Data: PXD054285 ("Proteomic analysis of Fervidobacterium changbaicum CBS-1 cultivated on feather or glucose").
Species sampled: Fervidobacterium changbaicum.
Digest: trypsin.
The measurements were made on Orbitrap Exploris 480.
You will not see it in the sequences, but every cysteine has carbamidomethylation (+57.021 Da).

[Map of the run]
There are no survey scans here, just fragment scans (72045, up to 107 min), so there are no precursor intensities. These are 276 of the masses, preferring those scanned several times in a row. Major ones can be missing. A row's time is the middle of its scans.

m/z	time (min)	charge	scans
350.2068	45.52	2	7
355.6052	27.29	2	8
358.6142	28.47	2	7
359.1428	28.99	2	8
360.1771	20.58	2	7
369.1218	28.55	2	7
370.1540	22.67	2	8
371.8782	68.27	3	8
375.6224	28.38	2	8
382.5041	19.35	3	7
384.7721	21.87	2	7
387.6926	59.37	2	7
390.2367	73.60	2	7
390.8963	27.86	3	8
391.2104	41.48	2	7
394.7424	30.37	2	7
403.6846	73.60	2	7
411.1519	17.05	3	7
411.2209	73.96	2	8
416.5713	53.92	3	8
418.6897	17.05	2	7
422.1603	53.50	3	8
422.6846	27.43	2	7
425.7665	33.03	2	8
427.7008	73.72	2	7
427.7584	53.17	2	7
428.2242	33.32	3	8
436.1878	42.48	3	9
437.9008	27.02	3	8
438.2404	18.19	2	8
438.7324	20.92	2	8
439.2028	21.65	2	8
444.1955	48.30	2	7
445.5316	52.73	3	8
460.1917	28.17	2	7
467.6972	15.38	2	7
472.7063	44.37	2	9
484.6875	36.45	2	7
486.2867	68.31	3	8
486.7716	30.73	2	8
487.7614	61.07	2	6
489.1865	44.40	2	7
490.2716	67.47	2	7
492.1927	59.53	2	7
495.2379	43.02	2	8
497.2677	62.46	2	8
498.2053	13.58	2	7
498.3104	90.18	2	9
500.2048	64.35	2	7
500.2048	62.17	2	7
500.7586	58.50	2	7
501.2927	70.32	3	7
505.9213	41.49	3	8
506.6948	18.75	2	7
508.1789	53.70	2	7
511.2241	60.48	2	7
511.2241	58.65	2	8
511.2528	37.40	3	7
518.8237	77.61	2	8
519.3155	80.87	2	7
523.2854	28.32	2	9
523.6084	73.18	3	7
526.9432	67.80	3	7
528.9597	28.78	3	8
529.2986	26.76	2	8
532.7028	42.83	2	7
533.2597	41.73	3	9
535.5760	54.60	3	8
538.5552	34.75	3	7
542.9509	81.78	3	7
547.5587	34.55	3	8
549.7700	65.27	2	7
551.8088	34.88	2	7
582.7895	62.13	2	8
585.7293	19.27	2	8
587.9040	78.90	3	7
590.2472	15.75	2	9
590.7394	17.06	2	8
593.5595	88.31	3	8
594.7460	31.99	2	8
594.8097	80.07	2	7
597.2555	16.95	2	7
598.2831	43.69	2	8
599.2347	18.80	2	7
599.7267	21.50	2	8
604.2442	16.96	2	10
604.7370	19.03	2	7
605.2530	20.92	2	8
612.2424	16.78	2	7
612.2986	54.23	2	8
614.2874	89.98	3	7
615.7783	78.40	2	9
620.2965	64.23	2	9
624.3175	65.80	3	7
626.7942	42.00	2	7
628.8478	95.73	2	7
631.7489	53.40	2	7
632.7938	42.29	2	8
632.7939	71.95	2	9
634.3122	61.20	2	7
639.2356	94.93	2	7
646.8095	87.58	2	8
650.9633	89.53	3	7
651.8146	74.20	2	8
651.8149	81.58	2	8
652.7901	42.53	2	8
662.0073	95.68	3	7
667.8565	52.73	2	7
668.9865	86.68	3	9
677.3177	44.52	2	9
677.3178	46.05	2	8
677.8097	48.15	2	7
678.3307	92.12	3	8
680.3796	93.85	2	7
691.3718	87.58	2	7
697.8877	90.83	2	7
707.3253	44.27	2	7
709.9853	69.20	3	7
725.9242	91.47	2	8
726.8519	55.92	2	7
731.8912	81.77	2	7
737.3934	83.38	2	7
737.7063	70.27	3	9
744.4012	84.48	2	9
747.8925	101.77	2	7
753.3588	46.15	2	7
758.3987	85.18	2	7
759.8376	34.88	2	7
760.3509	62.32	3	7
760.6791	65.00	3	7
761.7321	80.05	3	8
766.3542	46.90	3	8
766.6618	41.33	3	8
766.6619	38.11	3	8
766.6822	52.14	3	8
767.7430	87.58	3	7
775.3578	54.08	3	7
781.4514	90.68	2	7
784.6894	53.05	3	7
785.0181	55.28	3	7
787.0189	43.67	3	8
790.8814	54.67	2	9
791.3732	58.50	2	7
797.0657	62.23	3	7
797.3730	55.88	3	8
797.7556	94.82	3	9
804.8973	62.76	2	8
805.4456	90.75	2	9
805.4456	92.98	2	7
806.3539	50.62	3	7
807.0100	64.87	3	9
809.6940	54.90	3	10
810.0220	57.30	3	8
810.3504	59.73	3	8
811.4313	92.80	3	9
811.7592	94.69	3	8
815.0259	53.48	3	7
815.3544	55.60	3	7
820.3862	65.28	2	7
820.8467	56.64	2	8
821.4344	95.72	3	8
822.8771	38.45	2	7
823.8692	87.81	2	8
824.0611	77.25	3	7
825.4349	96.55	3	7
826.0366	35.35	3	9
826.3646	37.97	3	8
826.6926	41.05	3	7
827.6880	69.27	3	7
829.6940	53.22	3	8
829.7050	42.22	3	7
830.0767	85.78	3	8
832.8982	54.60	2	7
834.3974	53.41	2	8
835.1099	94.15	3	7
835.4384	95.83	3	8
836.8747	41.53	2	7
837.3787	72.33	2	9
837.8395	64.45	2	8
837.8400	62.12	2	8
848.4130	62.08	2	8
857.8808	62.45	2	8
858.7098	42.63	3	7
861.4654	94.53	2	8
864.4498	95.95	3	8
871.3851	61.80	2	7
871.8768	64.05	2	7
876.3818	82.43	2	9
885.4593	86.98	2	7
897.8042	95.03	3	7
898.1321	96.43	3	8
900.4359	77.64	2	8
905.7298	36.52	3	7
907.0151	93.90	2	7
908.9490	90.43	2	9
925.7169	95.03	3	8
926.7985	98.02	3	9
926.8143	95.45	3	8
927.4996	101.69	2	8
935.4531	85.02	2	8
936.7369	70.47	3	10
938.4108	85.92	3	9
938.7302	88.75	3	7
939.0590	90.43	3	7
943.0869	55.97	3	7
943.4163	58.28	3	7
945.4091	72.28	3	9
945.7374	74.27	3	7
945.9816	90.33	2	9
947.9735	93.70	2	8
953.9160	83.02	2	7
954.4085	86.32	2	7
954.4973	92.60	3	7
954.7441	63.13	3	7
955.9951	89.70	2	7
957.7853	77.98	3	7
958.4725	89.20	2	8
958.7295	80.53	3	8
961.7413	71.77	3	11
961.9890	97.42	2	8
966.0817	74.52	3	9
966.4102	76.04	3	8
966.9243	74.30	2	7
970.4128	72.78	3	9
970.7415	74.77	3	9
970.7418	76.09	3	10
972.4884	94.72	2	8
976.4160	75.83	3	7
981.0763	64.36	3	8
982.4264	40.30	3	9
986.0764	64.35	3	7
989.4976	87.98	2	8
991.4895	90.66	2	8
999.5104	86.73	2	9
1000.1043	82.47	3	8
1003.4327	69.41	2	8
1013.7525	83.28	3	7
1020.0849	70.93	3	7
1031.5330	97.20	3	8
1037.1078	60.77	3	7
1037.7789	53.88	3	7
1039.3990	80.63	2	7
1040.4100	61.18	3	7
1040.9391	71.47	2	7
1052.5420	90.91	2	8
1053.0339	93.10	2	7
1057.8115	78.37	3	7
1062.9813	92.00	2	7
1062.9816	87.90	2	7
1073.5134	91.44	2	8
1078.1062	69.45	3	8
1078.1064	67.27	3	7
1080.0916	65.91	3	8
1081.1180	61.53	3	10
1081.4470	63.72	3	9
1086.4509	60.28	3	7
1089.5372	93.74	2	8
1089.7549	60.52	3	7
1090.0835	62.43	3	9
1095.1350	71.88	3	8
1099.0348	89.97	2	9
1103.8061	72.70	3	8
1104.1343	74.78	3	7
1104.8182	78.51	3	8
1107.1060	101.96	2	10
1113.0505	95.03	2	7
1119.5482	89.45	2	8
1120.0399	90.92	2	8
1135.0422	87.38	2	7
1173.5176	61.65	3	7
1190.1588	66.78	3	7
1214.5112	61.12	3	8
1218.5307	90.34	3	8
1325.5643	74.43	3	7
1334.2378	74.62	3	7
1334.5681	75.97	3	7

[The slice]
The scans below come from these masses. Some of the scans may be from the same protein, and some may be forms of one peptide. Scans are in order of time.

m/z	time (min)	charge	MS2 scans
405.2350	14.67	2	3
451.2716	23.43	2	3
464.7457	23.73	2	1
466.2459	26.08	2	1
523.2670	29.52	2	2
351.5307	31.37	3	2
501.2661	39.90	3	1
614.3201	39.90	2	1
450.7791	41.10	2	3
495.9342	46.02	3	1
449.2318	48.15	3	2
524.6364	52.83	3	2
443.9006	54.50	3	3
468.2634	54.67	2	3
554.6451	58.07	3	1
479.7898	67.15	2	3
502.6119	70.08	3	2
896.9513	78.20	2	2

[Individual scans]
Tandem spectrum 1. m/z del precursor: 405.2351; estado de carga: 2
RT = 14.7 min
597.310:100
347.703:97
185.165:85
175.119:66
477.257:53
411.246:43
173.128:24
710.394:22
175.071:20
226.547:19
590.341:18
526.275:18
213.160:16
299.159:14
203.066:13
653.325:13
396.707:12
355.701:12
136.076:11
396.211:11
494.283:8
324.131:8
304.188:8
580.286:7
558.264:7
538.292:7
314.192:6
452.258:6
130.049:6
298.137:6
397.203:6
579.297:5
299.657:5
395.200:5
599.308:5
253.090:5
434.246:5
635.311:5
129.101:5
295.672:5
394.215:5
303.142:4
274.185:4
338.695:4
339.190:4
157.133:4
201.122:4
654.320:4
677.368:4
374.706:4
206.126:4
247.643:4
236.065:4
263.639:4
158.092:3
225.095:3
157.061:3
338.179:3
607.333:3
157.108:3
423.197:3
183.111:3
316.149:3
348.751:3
Marked peaks: {"157.11": "y1-H2O", "158.09": "y1-NH3", "175.12": "y1", "185.17": "a2", "213.16": "b2", "263.64": "y4^2", "274.19": "y2", "299.16": "y5^2", "324.13": "internal-ADH", "355.70": "y6^2", "411.25": "y3", "423.20": "internal-ADHV", "526.28": "y4", "579.30": "y5-H2O", "580.29": "y5-NH3", "597.31": "y5", "710.39": "y6"}
Sequence: VIADHVR (prob. 99%)

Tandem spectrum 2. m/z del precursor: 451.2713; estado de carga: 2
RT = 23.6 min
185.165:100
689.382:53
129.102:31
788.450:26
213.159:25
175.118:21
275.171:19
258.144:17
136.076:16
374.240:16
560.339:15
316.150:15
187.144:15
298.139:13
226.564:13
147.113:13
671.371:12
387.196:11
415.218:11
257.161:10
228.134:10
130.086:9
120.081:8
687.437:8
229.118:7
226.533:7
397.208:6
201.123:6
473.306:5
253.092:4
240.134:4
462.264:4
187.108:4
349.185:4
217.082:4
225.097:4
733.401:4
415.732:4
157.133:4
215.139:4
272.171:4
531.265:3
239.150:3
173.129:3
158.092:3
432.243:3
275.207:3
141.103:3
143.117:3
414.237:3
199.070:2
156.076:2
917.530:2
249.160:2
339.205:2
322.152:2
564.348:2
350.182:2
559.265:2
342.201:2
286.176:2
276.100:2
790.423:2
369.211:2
Marked peaks: {"129.10": "y1-H2O", "130.09": "y1-NH3", "147.11": "y1", "185.17": "a2", "187.11": "internal-SV", "199.07": "internal-ES-H2O", "201.12": "internal-VE-CO", "213.16": "b2", "217.08": "internal-ES", "228.13": "internal-VQ", "229.12": "internal-VE", "257.16": "y2-H2O", "258.14": "y2-NH3", "275.17": "y2", "286.18": "internal-SVV", "298.14": "internal-VES-H2O", "316.15": "internal-VES", "342.20": "b3", "374.24": "y3", "414.24": "internal-SVVQ", "415.22": "internal-VESV", "473.31": "y4", "560.34": "y5", "671.37": "y6-H2O", "689.38": "y6", "788.45": "y7"}
Sequence: IVESVVQK (prob. 99%)

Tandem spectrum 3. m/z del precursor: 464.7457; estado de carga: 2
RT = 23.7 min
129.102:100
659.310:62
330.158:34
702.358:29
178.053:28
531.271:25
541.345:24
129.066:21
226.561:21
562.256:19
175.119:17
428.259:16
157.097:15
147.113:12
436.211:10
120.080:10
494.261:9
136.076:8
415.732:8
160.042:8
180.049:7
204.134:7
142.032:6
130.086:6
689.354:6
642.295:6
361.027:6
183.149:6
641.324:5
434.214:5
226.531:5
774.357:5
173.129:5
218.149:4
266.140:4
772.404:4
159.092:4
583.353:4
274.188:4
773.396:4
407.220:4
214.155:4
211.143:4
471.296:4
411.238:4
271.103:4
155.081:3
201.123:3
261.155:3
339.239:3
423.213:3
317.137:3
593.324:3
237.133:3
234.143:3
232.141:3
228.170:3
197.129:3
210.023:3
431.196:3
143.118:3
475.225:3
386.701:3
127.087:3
Marked peaks: {"129.10": "a2", "157.10": "b2", "175.12": "y1", "183.15": "internal-LP-CO", "211.14": "internal-LP", "232.14": "y2", "330.16": "y6^2", "386.70": "y7^2", "475.23": "y4", "562.26": "y5", "659.31": "y6"}
Sequence: GVLPSNEGR (prob. 99%)

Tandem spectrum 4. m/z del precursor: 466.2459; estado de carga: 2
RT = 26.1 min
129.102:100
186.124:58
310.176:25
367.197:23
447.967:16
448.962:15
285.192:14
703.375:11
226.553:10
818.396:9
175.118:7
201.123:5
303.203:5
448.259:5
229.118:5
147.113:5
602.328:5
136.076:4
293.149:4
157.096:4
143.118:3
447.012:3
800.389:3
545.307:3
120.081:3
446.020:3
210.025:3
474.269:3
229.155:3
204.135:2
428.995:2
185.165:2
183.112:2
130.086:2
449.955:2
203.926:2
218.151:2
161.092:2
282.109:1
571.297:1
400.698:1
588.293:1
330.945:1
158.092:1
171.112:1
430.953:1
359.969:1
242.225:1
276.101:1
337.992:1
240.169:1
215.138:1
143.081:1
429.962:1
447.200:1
Marked peaks: {"158.09": "y1-NH3", "175.12": "y1", "201.12": "a2", "229.12": "b2", "293.15": "y6-NH3^2", "400.70": "y8-H2O^2", "474.27": "y4", "545.31": "y5", "602.33": "y6", "703.38": "y7", "800.39": "y8-H2O", "818.40": "y8"}
Sequence: IDTGAGLER (prob. 90%)

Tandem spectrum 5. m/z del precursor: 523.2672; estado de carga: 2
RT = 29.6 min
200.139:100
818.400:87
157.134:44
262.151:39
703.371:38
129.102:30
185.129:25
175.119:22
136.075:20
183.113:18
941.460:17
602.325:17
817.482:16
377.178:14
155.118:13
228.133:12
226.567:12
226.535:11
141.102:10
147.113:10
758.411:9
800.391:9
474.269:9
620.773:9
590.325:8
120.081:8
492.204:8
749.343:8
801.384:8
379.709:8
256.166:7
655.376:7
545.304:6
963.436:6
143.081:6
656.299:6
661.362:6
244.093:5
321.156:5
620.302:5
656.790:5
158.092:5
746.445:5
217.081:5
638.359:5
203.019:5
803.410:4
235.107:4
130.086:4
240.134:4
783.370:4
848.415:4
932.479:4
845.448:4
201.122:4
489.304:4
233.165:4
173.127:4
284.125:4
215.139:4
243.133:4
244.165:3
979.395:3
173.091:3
Compared with scan 4, this peptide measures about 114.04 Da heavier. Shared peaks include scan 4's y1, y4, y5, y6, y7 and y8.
Marked peaks: {"158.09": "y1-NH3", "175.12": "y1", "200.14": "a2", "228.13": "b2", "474.27": "y4", "545.30": "y5", "602.33": "y6", "703.37": "y7", "800.39": "y8-H2O", "818.40": "y8"}
Sequence: NIDTGAGLER (prob. 99%)

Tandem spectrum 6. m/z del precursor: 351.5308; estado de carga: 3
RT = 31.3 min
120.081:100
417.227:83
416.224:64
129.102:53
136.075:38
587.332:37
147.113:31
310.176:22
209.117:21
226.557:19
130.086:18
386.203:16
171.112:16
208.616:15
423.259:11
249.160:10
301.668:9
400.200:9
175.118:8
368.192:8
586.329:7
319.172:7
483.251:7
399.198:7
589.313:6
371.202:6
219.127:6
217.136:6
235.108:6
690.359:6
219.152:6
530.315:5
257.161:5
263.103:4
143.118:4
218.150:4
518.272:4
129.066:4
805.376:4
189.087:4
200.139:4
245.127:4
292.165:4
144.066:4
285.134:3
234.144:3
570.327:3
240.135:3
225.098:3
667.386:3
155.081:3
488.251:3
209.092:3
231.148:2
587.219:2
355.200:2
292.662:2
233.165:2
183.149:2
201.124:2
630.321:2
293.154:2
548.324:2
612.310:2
Marked peaks: {"120.08": "b3-H2O^2", "129.07": "b2", "129.10": "y1-H2O", "130.09": "y1-NH3", "136.08": "Imm-Y", "147.11": "y1", "240.14": "b3-NH3", "257.16": "b3", "292.17": "y2-H2O", "310.18": "y2", "355.20": "internal-KEP", "368.19": "b4-H2O", "386.20": "b4", "423.26": "y3", "483.25": "b5", "570.33": "y4", "612.31": "b6-H2O", "630.32": "b6", "667.39": "y5"}
Sequence: GAKEPFLYK (prob. 99%)

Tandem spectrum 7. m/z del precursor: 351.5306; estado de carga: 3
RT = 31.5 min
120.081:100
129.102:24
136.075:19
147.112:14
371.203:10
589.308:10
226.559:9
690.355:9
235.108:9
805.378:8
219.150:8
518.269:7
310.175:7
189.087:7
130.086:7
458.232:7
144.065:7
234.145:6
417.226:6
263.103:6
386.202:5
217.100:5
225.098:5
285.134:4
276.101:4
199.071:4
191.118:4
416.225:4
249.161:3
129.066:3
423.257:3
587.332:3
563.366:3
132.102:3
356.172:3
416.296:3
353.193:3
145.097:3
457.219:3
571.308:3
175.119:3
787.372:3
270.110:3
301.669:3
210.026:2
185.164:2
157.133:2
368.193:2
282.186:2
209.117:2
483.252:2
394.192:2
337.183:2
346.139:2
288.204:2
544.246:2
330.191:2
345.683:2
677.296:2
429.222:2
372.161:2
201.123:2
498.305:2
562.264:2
The same precursor as scan 6 and at about the same time. The peaks in common include that scan's b2, b4, b5, y1, y2 and y3.
Marked peaks: {"120.08": "b3-H2O^2", "129.07": "b2", "129.10": "y1-H2O", "130.09": "y1-NH3", "136.08": "Imm-Y", "147.11": "y1", "310.18": "y2", "368.19": "b4-H2O", "386.20": "b4", "423.26": "y3", "483.25": "b5"}
Sequence: GAKEPFLYK (prob. 99%)

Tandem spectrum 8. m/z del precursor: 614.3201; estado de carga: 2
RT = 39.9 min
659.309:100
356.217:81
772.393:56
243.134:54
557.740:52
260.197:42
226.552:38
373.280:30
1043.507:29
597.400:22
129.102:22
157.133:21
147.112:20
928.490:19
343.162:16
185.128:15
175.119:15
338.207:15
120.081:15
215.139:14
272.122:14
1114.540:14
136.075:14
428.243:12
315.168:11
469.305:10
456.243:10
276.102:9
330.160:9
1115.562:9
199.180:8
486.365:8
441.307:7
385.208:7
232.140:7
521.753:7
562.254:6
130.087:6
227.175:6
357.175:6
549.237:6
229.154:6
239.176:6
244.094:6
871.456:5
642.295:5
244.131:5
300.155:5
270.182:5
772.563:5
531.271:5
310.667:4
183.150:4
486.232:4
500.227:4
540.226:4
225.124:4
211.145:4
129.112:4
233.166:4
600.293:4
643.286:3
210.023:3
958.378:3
Relative to scan 3, this peptide measures about 299.15 Da heavier. Recurring here: scan 3's y1, y2, y5, y6 and y6^2. Shifted by that mass: scan 3's b2 to 456.24 (b5 here).
Marked peaks: {"129.11": "Imm-R", "157.13": "a2", "175.12": "y1", "185.13": "b2", "232.14": "y2", "244.09": "internal-ADG", "270.18": "internal-GVL", "272.12": "internal-DGV", "300.16": "b3", "330.16": "y6^2", "343.16": "internal-ADGV", "357.18": "b4", "385.21": "internal-DGVL", "456.24": "b5", "562.25": "y5", "642.30": "y6-NH3", "659.31": "y6", "772.39": "y7", "871.46": "y8", "928.49": "y9", "1043.51": "y10", "1114.54": "y11"}
Sequence: IADGVLPSNEGR (prob. 99%)

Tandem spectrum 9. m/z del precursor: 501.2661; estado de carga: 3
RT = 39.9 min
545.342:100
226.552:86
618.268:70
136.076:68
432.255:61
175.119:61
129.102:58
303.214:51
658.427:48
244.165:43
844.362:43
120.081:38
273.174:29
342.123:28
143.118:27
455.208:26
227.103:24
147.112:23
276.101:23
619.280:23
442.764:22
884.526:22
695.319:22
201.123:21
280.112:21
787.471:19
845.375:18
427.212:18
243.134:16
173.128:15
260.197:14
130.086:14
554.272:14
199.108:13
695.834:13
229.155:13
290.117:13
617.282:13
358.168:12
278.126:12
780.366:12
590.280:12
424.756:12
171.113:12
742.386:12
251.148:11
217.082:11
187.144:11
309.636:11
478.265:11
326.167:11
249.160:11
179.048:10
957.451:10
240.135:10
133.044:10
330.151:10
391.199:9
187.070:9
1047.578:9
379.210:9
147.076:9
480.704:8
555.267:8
Marked peaks: {"136.08": "Imm-Y", "175.12": "y1", "199.11": "internal-PE-CO", "227.10": "internal-PE", "243.13": "internal-EI", "251.15": "internal-HI", "273.17": "y4^2", "278.13": "b3-CH4SO", "303.21": "y2", "309.64": "b5^2", "342.12": "b3", "358.17": "b6^2", "427.21": "a4", "432.26": "y3", "442.76": "y7^2", "455.21": "b4", "545.34": "y4", "554.27": "b5-CH4SO", "590.28": "a5", "618.27": "b5", "658.43": "y5", "780.37": "b7-CH4SO", "787.47": "y6", "844.36": "b7", "884.53": "y7", "957.45": "b8", "1047.58": "y8"}
Sequence: M(+15.99)GHIYPEILEKR (prob. 99%)

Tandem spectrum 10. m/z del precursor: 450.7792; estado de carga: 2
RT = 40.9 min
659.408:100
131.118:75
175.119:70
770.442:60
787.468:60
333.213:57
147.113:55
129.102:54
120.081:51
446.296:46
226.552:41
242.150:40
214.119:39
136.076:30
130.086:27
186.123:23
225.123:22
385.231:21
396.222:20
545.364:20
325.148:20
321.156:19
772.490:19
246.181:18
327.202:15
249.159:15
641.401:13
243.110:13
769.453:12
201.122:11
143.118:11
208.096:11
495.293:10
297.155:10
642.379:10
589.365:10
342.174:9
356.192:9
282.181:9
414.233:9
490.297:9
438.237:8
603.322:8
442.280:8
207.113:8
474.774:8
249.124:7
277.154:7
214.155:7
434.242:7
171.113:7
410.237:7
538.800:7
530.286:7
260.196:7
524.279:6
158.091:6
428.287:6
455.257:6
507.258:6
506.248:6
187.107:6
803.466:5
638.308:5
Marked peaks: {"129.10": "y1-H2O", "130.09": "y1-NH3", "147.11": "y1", "186.12": "internal-NV-CO", "187.11": "internal-SV", "201.12": "internal-LS", "214.12": "internal-NV", "214.16": "a2", "225.12": "b2-NH3", "242.15": "b2", "243.11": "internal-QN", "246.18": "y2", "327.20": "internal-NVL", "333.21": "y3", "342.17": "internal-QNV", "356.19": "b3", "385.23": "y7-H2O^2", "414.23": "internal-NVLS", "428.29": "y4-H2O", "438.24": "b4-NH3", "446.30": "y4", "455.26": "b4", "545.36": "y5", "641.40": "y6-H2O", "642.38": "y6-NH3", "659.41": "y6", "769.45": "y7-H2O", "770.44": "y7-NH3", "787.47": "y7"}
Sequence: IQNVLSVK (prob. 99%)

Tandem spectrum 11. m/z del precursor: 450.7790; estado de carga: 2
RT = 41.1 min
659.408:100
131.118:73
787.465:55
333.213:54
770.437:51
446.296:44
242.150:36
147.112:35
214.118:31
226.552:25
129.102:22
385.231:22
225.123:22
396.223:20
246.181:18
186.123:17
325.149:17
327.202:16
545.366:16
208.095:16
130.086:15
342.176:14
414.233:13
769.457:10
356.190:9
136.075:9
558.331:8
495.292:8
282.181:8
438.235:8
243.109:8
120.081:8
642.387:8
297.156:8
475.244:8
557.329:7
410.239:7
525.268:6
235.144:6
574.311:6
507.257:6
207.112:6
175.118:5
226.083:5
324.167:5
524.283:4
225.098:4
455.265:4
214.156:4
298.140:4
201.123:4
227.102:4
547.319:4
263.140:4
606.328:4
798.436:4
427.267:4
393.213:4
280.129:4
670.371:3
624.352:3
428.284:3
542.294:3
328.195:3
Same precursor as scan 10 and at about the same time. Shared peaks include that scan's b4, y1, y2, y3, y4, y5, y6 and y7.
Marked peaks: {"129.10": "y1-H2O", "130.09": "y1-NH3", "147.11": "y1", "186.12": "internal-NV-CO", "201.12": "internal-LS", "214.12": "internal-NV", "214.16": "a2", "225.12": "b2-NH3", "242.15": "b2", "243.11": "internal-QN", "246.18": "y2", "327.20": "internal-NVL", "328.20": "a3", "333.21": "y3", "342.18": "internal-QNV", "356.19": "b3", "385.23": "y7-H2O^2", "414.23": "internal-NVLS", "427.27": "a4", "428.28": "y4-H2O", "438.24": "b4-NH3", "446.30": "y4", "455.27": "b4", "545.37": "y5", "642.39": "y6-NH3", "659.41": "y6", "769.46": "y7-H2O", "770.44": "y7-NH3", "787.47": "y7"}
Sequence: IQNVLSVK (prob. 99%)

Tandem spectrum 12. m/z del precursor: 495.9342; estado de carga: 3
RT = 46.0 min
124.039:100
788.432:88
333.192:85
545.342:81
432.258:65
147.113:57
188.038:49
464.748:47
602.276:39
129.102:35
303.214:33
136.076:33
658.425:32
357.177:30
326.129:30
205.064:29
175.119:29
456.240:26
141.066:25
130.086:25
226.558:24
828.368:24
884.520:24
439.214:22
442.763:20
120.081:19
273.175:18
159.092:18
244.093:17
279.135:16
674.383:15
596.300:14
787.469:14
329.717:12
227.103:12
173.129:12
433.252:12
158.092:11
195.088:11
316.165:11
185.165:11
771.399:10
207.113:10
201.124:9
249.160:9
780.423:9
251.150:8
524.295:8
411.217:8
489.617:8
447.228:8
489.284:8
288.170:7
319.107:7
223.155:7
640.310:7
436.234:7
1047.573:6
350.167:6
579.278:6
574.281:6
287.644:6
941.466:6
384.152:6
Compared with scan 9, the neutral mass is about 16.00 Da lighter. The peaks in common include scan 9's y3, y4, y4^2, y5, y6, y7, y7^2 and y8. Moved by the same mass, divided by the ion's charge: scan 9's b3 to 326.13, b4 to 439.21, b5 to 602.28, b6^2 to 350.17, b7 to 828.37.
Marked peaks: {"136.08": "Imm-Y", "158.09": "y1-NH3", "175.12": "y1", "273.18": "y4^2", "303.21": "y2", "326.13": "b3", "329.72": "y5^2", "350.17": "b6^2", "411.22": "a4", "432.26": "y3", "439.21": "b4", "442.76": "y7^2", "524.30": "y8^2", "545.34": "y4", "574.28": "a5", "602.28": "b5", "658.43": "y5", "787.47": "y6", "828.37": "b7", "884.52": "y7", "941.47": "b8", "1047.57": "y8"}
Sequence: MGHIYPEILEKR (prob. 99%)

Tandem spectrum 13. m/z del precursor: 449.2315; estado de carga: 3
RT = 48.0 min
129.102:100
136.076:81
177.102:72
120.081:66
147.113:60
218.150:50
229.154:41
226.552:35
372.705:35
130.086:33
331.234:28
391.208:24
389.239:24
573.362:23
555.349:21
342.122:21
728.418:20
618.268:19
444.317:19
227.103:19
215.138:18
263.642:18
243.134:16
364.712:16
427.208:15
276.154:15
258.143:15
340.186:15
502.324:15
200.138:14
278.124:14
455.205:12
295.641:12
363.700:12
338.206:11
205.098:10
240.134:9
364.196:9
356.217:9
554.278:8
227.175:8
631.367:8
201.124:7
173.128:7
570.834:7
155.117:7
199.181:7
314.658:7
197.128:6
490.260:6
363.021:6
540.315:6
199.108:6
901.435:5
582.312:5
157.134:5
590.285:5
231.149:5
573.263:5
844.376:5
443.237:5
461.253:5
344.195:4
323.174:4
Relative to scan 9, this peptide measures about 156.10 Da lighter. Recurring here: scan 9's b3, b4, b5 and b7. Moved by the same mass: that scan's y2 to 147.11 (y1 here), y3 to 276.15 (y2 here), y4 to 389.24 (y3 here), y5 to 502.32 (y4 here), y6 to 631.37 (y5 here).
Marked peaks: {"129.10": "y1-H2O", "130.09": "y1-NH3", "136.08": "Imm-Y", "147.11": "y1", "258.14": "y2-H2O", "276.15": "y2", "278.12": "b3-CH4SO", "338.21": "internal-EIL-H2O", "340.19": "internal-PEI", "342.12": "b3", "356.22": "internal-EIL", "364.71": "y6^2", "389.24": "y3", "391.21": "b4-CH4SO", "427.21": "a4", "455.21": "b4", "502.32": "y4", "582.31": "internal-PEILE", "618.27": "b5", "631.37": "y5", "728.42": "y6", "844.38": "b7"}
Sequence: M(+15.99)GHIYPEILEK (prob. 99%)

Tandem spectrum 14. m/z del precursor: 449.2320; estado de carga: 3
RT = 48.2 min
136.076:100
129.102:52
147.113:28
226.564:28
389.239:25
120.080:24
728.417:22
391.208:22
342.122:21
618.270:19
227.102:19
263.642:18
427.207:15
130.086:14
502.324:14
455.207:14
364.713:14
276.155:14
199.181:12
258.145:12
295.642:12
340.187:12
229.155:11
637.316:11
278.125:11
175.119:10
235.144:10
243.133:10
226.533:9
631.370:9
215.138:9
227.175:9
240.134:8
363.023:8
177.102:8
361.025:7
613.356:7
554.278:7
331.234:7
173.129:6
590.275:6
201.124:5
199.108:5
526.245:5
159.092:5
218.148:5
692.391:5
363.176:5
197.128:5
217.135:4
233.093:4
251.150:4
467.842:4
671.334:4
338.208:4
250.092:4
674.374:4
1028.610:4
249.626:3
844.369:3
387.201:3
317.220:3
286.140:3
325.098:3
Same precursor as scan 13 and at about the same time. Shared peaks include scan 13's b7, y1, y2, y3, y4, y5, y6 and y6^2.
Marked peaks: {"129.10": "y1-H2O", "130.09": "y1-NH3", "136.08": "Imm-Y", "147.11": "y1", "199.11": "internal-PE-CO", "199.18": "internal-IL-CO", "215.14": "internal-EI-CO", "227.10": "internal-PE", "227.18": "internal-IL", "243.13": "internal-EI", "251.15": "internal-HI", "258.15": "y2-H2O", "276.16": "y2", "278.13": "b3-CH4SO", "340.19": "internal-PEI", "342.12": "b3", "364.71": "y6^2", "389.24": "y3", "391.21": "b4-CH4SO", "455.21": "b4", "502.32": "y4", "590.28": "a5", "613.36": "y5-H2O", "618.27": "b5", "631.37": "y5", "728.42": "y6", "844.37": "b7"}
Sequence: M(+15.99)GHIYPEILEK (prob. 99%)

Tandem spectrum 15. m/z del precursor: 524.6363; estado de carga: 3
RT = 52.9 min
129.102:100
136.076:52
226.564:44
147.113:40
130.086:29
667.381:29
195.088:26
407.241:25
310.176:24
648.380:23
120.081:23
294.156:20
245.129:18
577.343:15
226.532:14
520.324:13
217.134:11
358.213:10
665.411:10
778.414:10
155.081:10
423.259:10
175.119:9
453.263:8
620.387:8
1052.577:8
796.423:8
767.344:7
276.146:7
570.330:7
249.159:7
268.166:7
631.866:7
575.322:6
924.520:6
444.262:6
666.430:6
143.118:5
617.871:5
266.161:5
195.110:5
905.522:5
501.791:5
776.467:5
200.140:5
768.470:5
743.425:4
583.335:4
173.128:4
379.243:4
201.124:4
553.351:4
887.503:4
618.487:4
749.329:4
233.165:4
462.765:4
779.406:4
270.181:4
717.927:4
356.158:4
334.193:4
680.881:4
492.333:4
Relative to scan 6, this peptide measures about 519.32 Da heavier. The peaks in common include that scan's y1, y2, y3, y4 and y5. Moved by the same mass: scan 6's b2 to 648.38 (b7 here), b3 to 776.47 (b8 here), b4 to 905.52 (b9 here).
Marked peaks: {"120.08": "Imm-F", "129.10": "y1-H2O", "130.09": "y1-NH3", "136.08": "Imm-Y", "147.11": "y1", "195.09": "b2", "200.14": "internal-AK", "217.13": "internal-PF-CO", "245.13": "internal-PF", "266.16": "a3", "270.18": "internal-GVL", "276.15": "b3-H2O", "294.16": "b3", "310.18": "y2", "334.19": "y5^2", "358.21": "internal-PFL", "379.24": "a4", "407.24": "b4", "423.26": "y3", "444.26": "b9-H2O^2", "453.26": "b9^2", "462.77": "y7^2", "492.33": "a5", "501.79": "b10^2", "520.32": "b5", "570.33": "y4", "575.32": "b11^2", "577.34": "b6", "583.34": "y10^2", "620.39": "a7", "631.87": "b12^2", "648.38": "b7", "667.38": "y5", "717.93": "y13^2", "776.47": "b8", "778.41": "y6-H2O", "779.41": "y6-NH3", "796.42": "y6", "887.50": "b9-H2O", "905.52": "b9", "924.52": "y7", "1052.58": "y9"}
Sequence: HGVLLGAKEPFLYK (prob. 99%)

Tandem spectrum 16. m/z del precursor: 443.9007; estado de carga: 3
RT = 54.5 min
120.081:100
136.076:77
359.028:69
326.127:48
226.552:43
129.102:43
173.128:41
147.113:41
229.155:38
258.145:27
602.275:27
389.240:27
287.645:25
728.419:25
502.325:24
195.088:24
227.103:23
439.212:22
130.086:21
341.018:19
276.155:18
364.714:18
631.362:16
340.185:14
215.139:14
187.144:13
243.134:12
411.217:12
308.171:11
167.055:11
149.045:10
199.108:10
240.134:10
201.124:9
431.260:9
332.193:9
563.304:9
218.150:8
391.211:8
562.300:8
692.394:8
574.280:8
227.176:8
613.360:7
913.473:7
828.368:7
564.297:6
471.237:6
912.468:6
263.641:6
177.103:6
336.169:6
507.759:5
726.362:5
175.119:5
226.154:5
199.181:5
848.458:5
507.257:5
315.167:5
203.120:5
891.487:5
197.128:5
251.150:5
Compared with scan 13, the neutral mass is about 15.99 Da lighter. Shared peaks include that scan's y1, y2, y3, y4, y5, y6 and y6^2. Shifted by that mass: that scan's b3 to 326.13, b4 to 439.21, b5 to 602.28, b7 to 828.37.
Marked peaks: {"129.10": "y1-H2O", "130.09": "y1-NH3", "136.08": "Imm-Y", "147.11": "y1", "258.15": "y2-H2O", "276.16": "y2", "308.17": "internal-GHI", "326.13": "b3", "340.19": "internal-PEI", "364.71": "y6^2", "389.24": "y3", "411.22": "a4", "439.21": "b4", "471.24": "b8^2", "502.33": "y4", "562.30": "y9-H2O^2", "574.28": "a5", "602.28": "b5", "613.36": "y5-H2O", "631.36": "y5", "728.42": "y6", "828.37": "b7", "891.49": "y7"}
Sequence: MGHIYPEILEK (prob. 99%)

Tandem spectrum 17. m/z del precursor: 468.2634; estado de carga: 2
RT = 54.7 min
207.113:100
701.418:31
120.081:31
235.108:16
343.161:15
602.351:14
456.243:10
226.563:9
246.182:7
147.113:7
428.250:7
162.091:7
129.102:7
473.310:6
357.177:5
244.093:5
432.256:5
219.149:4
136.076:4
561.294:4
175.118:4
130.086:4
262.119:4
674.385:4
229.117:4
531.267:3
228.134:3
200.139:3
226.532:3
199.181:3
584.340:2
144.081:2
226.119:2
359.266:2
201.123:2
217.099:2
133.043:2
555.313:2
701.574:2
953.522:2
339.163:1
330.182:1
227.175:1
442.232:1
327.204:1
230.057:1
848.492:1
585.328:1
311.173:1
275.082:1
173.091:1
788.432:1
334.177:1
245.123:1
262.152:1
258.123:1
Marked peaks: {"120.08": "Imm-F", "129.10": "y1-H2O", "130.09": "y1-NH3", "147.11": "y1", "200.14": "internal-NI-CO", "201.12": "internal-VE-CO", "207.11": "a2", "217.10": "b2-H2O", "228.13": "internal-NI", "229.12": "internal-VE", "235.11": "b2", "244.09": "internal-EN", "246.18": "y2", "327.20": "internal-NIV", "334.18": "b3", "343.16": "internal-VEN", "357.18": "internal-ENI", "359.27": "y3", "456.24": "internal-VENI", "473.31": "y4", "584.34": "y5-H2O", "585.33": "y5-NH3", "602.35": "y5", "701.42": "y6", "848.49": "y7"}
Sequence: SFVENIVK (prob. 99%)

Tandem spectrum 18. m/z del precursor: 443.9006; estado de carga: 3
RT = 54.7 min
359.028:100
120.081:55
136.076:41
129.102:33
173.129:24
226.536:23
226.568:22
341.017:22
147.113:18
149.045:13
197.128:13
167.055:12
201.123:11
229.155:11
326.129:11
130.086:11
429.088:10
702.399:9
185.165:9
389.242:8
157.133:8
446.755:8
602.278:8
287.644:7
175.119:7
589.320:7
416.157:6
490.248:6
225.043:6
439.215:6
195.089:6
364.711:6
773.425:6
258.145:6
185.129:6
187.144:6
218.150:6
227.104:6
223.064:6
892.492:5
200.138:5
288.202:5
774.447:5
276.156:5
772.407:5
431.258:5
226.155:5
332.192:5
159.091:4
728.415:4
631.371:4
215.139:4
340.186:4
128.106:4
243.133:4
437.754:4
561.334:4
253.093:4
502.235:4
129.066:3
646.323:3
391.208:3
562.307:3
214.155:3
The same precursor as scan 16 and at about the same time. Shared peaks include scan 16's b4, b5, y1, y2, y3, y5, y6 and y6^2.
Marked peaks: {"129.10": "y1-H2O", "130.09": "y1-NH3", "136.08": "Imm-Y", "147.11": "y1", "258.15": "y2-H2O", "276.16": "y2", "326.13": "b3", "364.71": "y6^2", "389.24": "y3", "439.22": "b4", "562.31": "y9-H2O^2", "602.28": "b5", "631.37": "y5", "728.42": "y6"}
Sequence: MGHIYPEILEK (prob. 99%)

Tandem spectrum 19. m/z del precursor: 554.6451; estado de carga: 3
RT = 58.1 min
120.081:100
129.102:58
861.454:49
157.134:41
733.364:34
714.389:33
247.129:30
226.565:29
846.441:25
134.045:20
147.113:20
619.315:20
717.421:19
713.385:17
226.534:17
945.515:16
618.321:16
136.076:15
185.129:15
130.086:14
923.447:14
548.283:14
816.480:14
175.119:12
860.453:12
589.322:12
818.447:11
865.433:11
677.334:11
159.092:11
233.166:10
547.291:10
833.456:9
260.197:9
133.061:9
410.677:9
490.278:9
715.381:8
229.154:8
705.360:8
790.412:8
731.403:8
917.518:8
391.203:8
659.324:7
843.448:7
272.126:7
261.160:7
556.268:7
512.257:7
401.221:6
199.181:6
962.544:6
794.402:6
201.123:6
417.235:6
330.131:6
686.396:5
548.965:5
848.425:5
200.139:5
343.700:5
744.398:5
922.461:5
Marked peaks: {"120.08": "Imm-F", "129.10": "y1-H2O", "130.09": "y1-NH3", "147.11": "y1", "260.20": "y2", "330.13": "internal-AEE", "391.20": "b3", "490.28": "b4", "548.97": "prec-NH3^3", "589.32": "y5", "619.32": "b5", "717.42": "y6", "733.36": "b6", "744.40": "y13-H2O^2", "816.48": "y7", "818.45": "a7", "846.44": "b7", "917.52": "a8", "945.52": "b8"}
Sequence: RSFVENIVKAEELK (prob. 99%)

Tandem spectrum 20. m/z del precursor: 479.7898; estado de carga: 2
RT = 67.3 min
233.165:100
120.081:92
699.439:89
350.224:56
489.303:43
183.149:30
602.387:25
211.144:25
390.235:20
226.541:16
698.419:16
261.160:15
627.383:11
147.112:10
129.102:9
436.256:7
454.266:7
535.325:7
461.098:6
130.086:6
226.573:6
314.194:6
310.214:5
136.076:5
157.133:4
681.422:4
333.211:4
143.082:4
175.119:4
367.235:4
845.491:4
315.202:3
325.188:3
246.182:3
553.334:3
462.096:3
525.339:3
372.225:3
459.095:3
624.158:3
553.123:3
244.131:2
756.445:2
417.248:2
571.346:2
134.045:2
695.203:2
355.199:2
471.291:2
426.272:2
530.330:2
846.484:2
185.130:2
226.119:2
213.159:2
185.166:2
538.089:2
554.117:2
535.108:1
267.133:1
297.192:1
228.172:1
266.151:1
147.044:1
Marked peaks: {"120.08": "Imm-F", "175.12": "y1", "233.17": "a2", "261.16": "b2", "314.19": "y5^2", "417.25": "y3", "530.33": "y4", "627.38": "y5", "698.42": "y6", "845.49": "y7"}
Sequence: LFAPIIER (prob. 85%); something unlisted (prob. 15%)

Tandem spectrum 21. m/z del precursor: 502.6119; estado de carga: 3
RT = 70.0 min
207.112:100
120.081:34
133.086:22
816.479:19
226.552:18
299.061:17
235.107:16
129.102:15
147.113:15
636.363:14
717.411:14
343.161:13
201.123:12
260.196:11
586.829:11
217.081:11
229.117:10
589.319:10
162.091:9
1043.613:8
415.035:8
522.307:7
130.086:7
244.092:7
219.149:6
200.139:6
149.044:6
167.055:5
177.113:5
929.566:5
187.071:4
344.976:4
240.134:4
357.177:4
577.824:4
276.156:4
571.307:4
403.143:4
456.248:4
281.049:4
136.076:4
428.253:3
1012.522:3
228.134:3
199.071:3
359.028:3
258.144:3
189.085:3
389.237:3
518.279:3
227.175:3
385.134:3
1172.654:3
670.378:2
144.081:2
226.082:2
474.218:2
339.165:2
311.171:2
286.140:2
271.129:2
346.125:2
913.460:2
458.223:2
Against scan 19, the neutral mass is about 156.10 Da lighter. Shared peaks include that scan's y1, y2, y5, y6 and y7. Moved by the same mass: that scan's b3 to 235.11 (b2 here).
Marked peaks: {"120.08": "Imm-F", "129.10": "y1-H2O", "130.09": "y1-NH3", "147.11": "y1", "200.14": "internal-KA", "201.12": "internal-VE-CO", "207.11": "a2", "226.08": "internal-EN-H2O", "228.13": "internal-NI", "229.12": "internal-VE", "235.11": "b2", "244.09": "internal-EN", "260.20": "y2", "339.17": "internal-ENI-H2O", "343.16": "internal-VEN", "357.18": "internal-ENI", "389.24": "y3", "428.25": "internal-VKAE", "456.25": "internal-VENI", "458.22": "internal-KAEE", "518.28": "y4", "522.31": "y9^2", "571.31": "y5-H2O", "577.82": "y10-H2O^2", "586.83": "y10^2", "589.32": "y5", "636.36": "y11^2", "717.41": "y6", "816.48": "y7", "929.57": "y8", "1043.61": "y9", "1172.65": "y10"}
Sequence: SFVENIVKAEELK (prob. 99%)

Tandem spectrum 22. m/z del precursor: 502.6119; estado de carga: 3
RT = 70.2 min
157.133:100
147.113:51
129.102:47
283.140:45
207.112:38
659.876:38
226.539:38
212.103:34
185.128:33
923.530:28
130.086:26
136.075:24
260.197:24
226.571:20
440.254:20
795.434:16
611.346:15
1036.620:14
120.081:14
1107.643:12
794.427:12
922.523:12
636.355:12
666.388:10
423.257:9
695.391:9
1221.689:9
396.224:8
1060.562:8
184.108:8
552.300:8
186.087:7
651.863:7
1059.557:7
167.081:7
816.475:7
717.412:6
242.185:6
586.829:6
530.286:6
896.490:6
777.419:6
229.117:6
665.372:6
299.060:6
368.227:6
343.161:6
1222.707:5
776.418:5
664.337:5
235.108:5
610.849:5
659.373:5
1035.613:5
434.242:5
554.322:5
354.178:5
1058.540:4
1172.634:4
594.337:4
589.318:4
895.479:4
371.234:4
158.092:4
The same precursor as scan 21 and at about the same time. Shared peaks include scan 21's y1, y2, y5, y6, y7, y10, y10^2 and y11^2.
Marked peaks: {"120.08": "Imm-F", "129.10": "y1-H2O", "130.09": "y1-NH3", "147.11": "y1", "207.11": "a2", "235.11": "b2", "242.19": "y2-H2O", "260.20": "y2", "343.16": "internal-VEN", "371.23": "y3-H2O", "586.83": "y10^2", "589.32": "y5", "636.36": "y11^2", "717.41": "y6", "816.48": "y7", "1172.63": "y10"}
Sequence: SFVENIVKAEELK (prob. 99%)
Apparently also in the isolation window: LAPNALKELEYLK (3+, m/z 501.29): b2 185.13, b4 396.22, y3 423.26, y4 552.30, y6 794.43, y7 922.52, y8 1035.61

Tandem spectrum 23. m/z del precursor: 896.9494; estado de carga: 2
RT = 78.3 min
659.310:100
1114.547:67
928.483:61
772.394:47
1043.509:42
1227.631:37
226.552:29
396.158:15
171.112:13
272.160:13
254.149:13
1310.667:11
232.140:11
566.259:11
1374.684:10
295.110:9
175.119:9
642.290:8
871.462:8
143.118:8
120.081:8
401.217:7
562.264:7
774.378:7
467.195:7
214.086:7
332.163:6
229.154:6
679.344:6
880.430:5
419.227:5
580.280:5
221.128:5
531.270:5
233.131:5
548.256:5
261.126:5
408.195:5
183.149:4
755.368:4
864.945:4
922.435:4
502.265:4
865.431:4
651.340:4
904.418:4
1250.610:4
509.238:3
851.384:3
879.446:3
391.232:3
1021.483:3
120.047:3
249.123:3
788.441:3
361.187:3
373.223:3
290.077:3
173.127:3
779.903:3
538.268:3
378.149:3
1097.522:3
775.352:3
Relative to scan 8, the neutral mass is about 565.26 Da heavier. Shared peaks include that scan's y1, y2, y6, y7, y8, y9, y10 and y11. Shifted by that mass: scan 8's b4 to 922.44 (b9 here).
Marked peaks: {"120.08": "Imm-F", "143.12": "a2", "171.11": "b2", "175.12": "y1", "221.13": "internal-TF-CO", "232.14": "y2", "233.13": "internal-M(+15.99)I-CO", "249.12": "internal-TF", "254.15": "b3-H2O", "261.13": "internal-M(+15.99)I", "272.16": "b3", "295.11": "internal-FM(+15.99)", "332.16": "internal-M(+15.99)IA", "361.19": "y3", "378.15": "internal-TFM(+15.99)-H2O", "391.23": "a4", "396.16": "internal-TFM(+15.99)", "401.22": "b4-H2O", "408.20": "internal-FM(+15.99)I", "419.23": "b4", "502.27": "b5-CH4SO", "538.27": "a5", "548.26": "b5-H2O", "566.26": "b5", "659.31": "y6", "679.34": "b6", "755.37": "y7-NH3", "772.39": "y7", "864.95": "prec-CH4SO^2", "871.46": "y8", "904.42": "b9-H2O", "922.44": "b9", "928.48": "y9", "1043.51": "y10", "1097.52": "y11-NH3", "1114.55": "y11", "1227.63": "y12", "1310.67": "y13-CH4SO"}
Sequence: AVTFM(+15.99)IADGVLPSNEGR (prob. 99%)

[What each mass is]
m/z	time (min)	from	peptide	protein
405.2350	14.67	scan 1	VIADHVR	alaS
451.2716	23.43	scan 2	IVESVVQK	alaS
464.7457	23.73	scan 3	GVLPSNEGR	alaS
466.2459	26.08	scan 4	IDTGAGLER	alaS
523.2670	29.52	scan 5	NIDTGAGLER	alaS
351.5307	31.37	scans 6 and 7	GAKEPFLYK	alaS
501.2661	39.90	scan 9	M(+15.99)GHIYPEILEKR	alaS
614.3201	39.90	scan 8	IADGVLPSNEGR	alaS
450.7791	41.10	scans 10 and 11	IQNVLSVK	alaS
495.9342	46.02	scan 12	MGHIYPEILEKR	alaS
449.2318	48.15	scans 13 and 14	M(+15.99)GHIYPEILEK	alaS
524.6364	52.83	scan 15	HGVLLGAKEPFLYK	alaS
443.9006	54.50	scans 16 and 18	MGHIYPEILEK	alaS
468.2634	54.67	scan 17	SFVENIVK	alaS
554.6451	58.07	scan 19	RSFVENIVKAEELK	alaS
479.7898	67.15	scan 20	LFAPIIER	alaS
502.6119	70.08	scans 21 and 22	SFVENIVKAEELK	alaS
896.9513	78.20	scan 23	AVTFM(+15.99)IADGVLPSNEGR	alaS

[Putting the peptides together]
- Scans 1, 2, 3, 4, 5, 6, 7, 8, 9, 10, 11, 12, 13, 14, 15, 16, 17, 18, 19, 20, 21, 22 and 23: 16 peptides of Alanine--tRNA ligase (alaS, A0AAE5XBR6). These scans cover residues 223-232, 248-263, 276-299 and 313-359 of its 867 residues.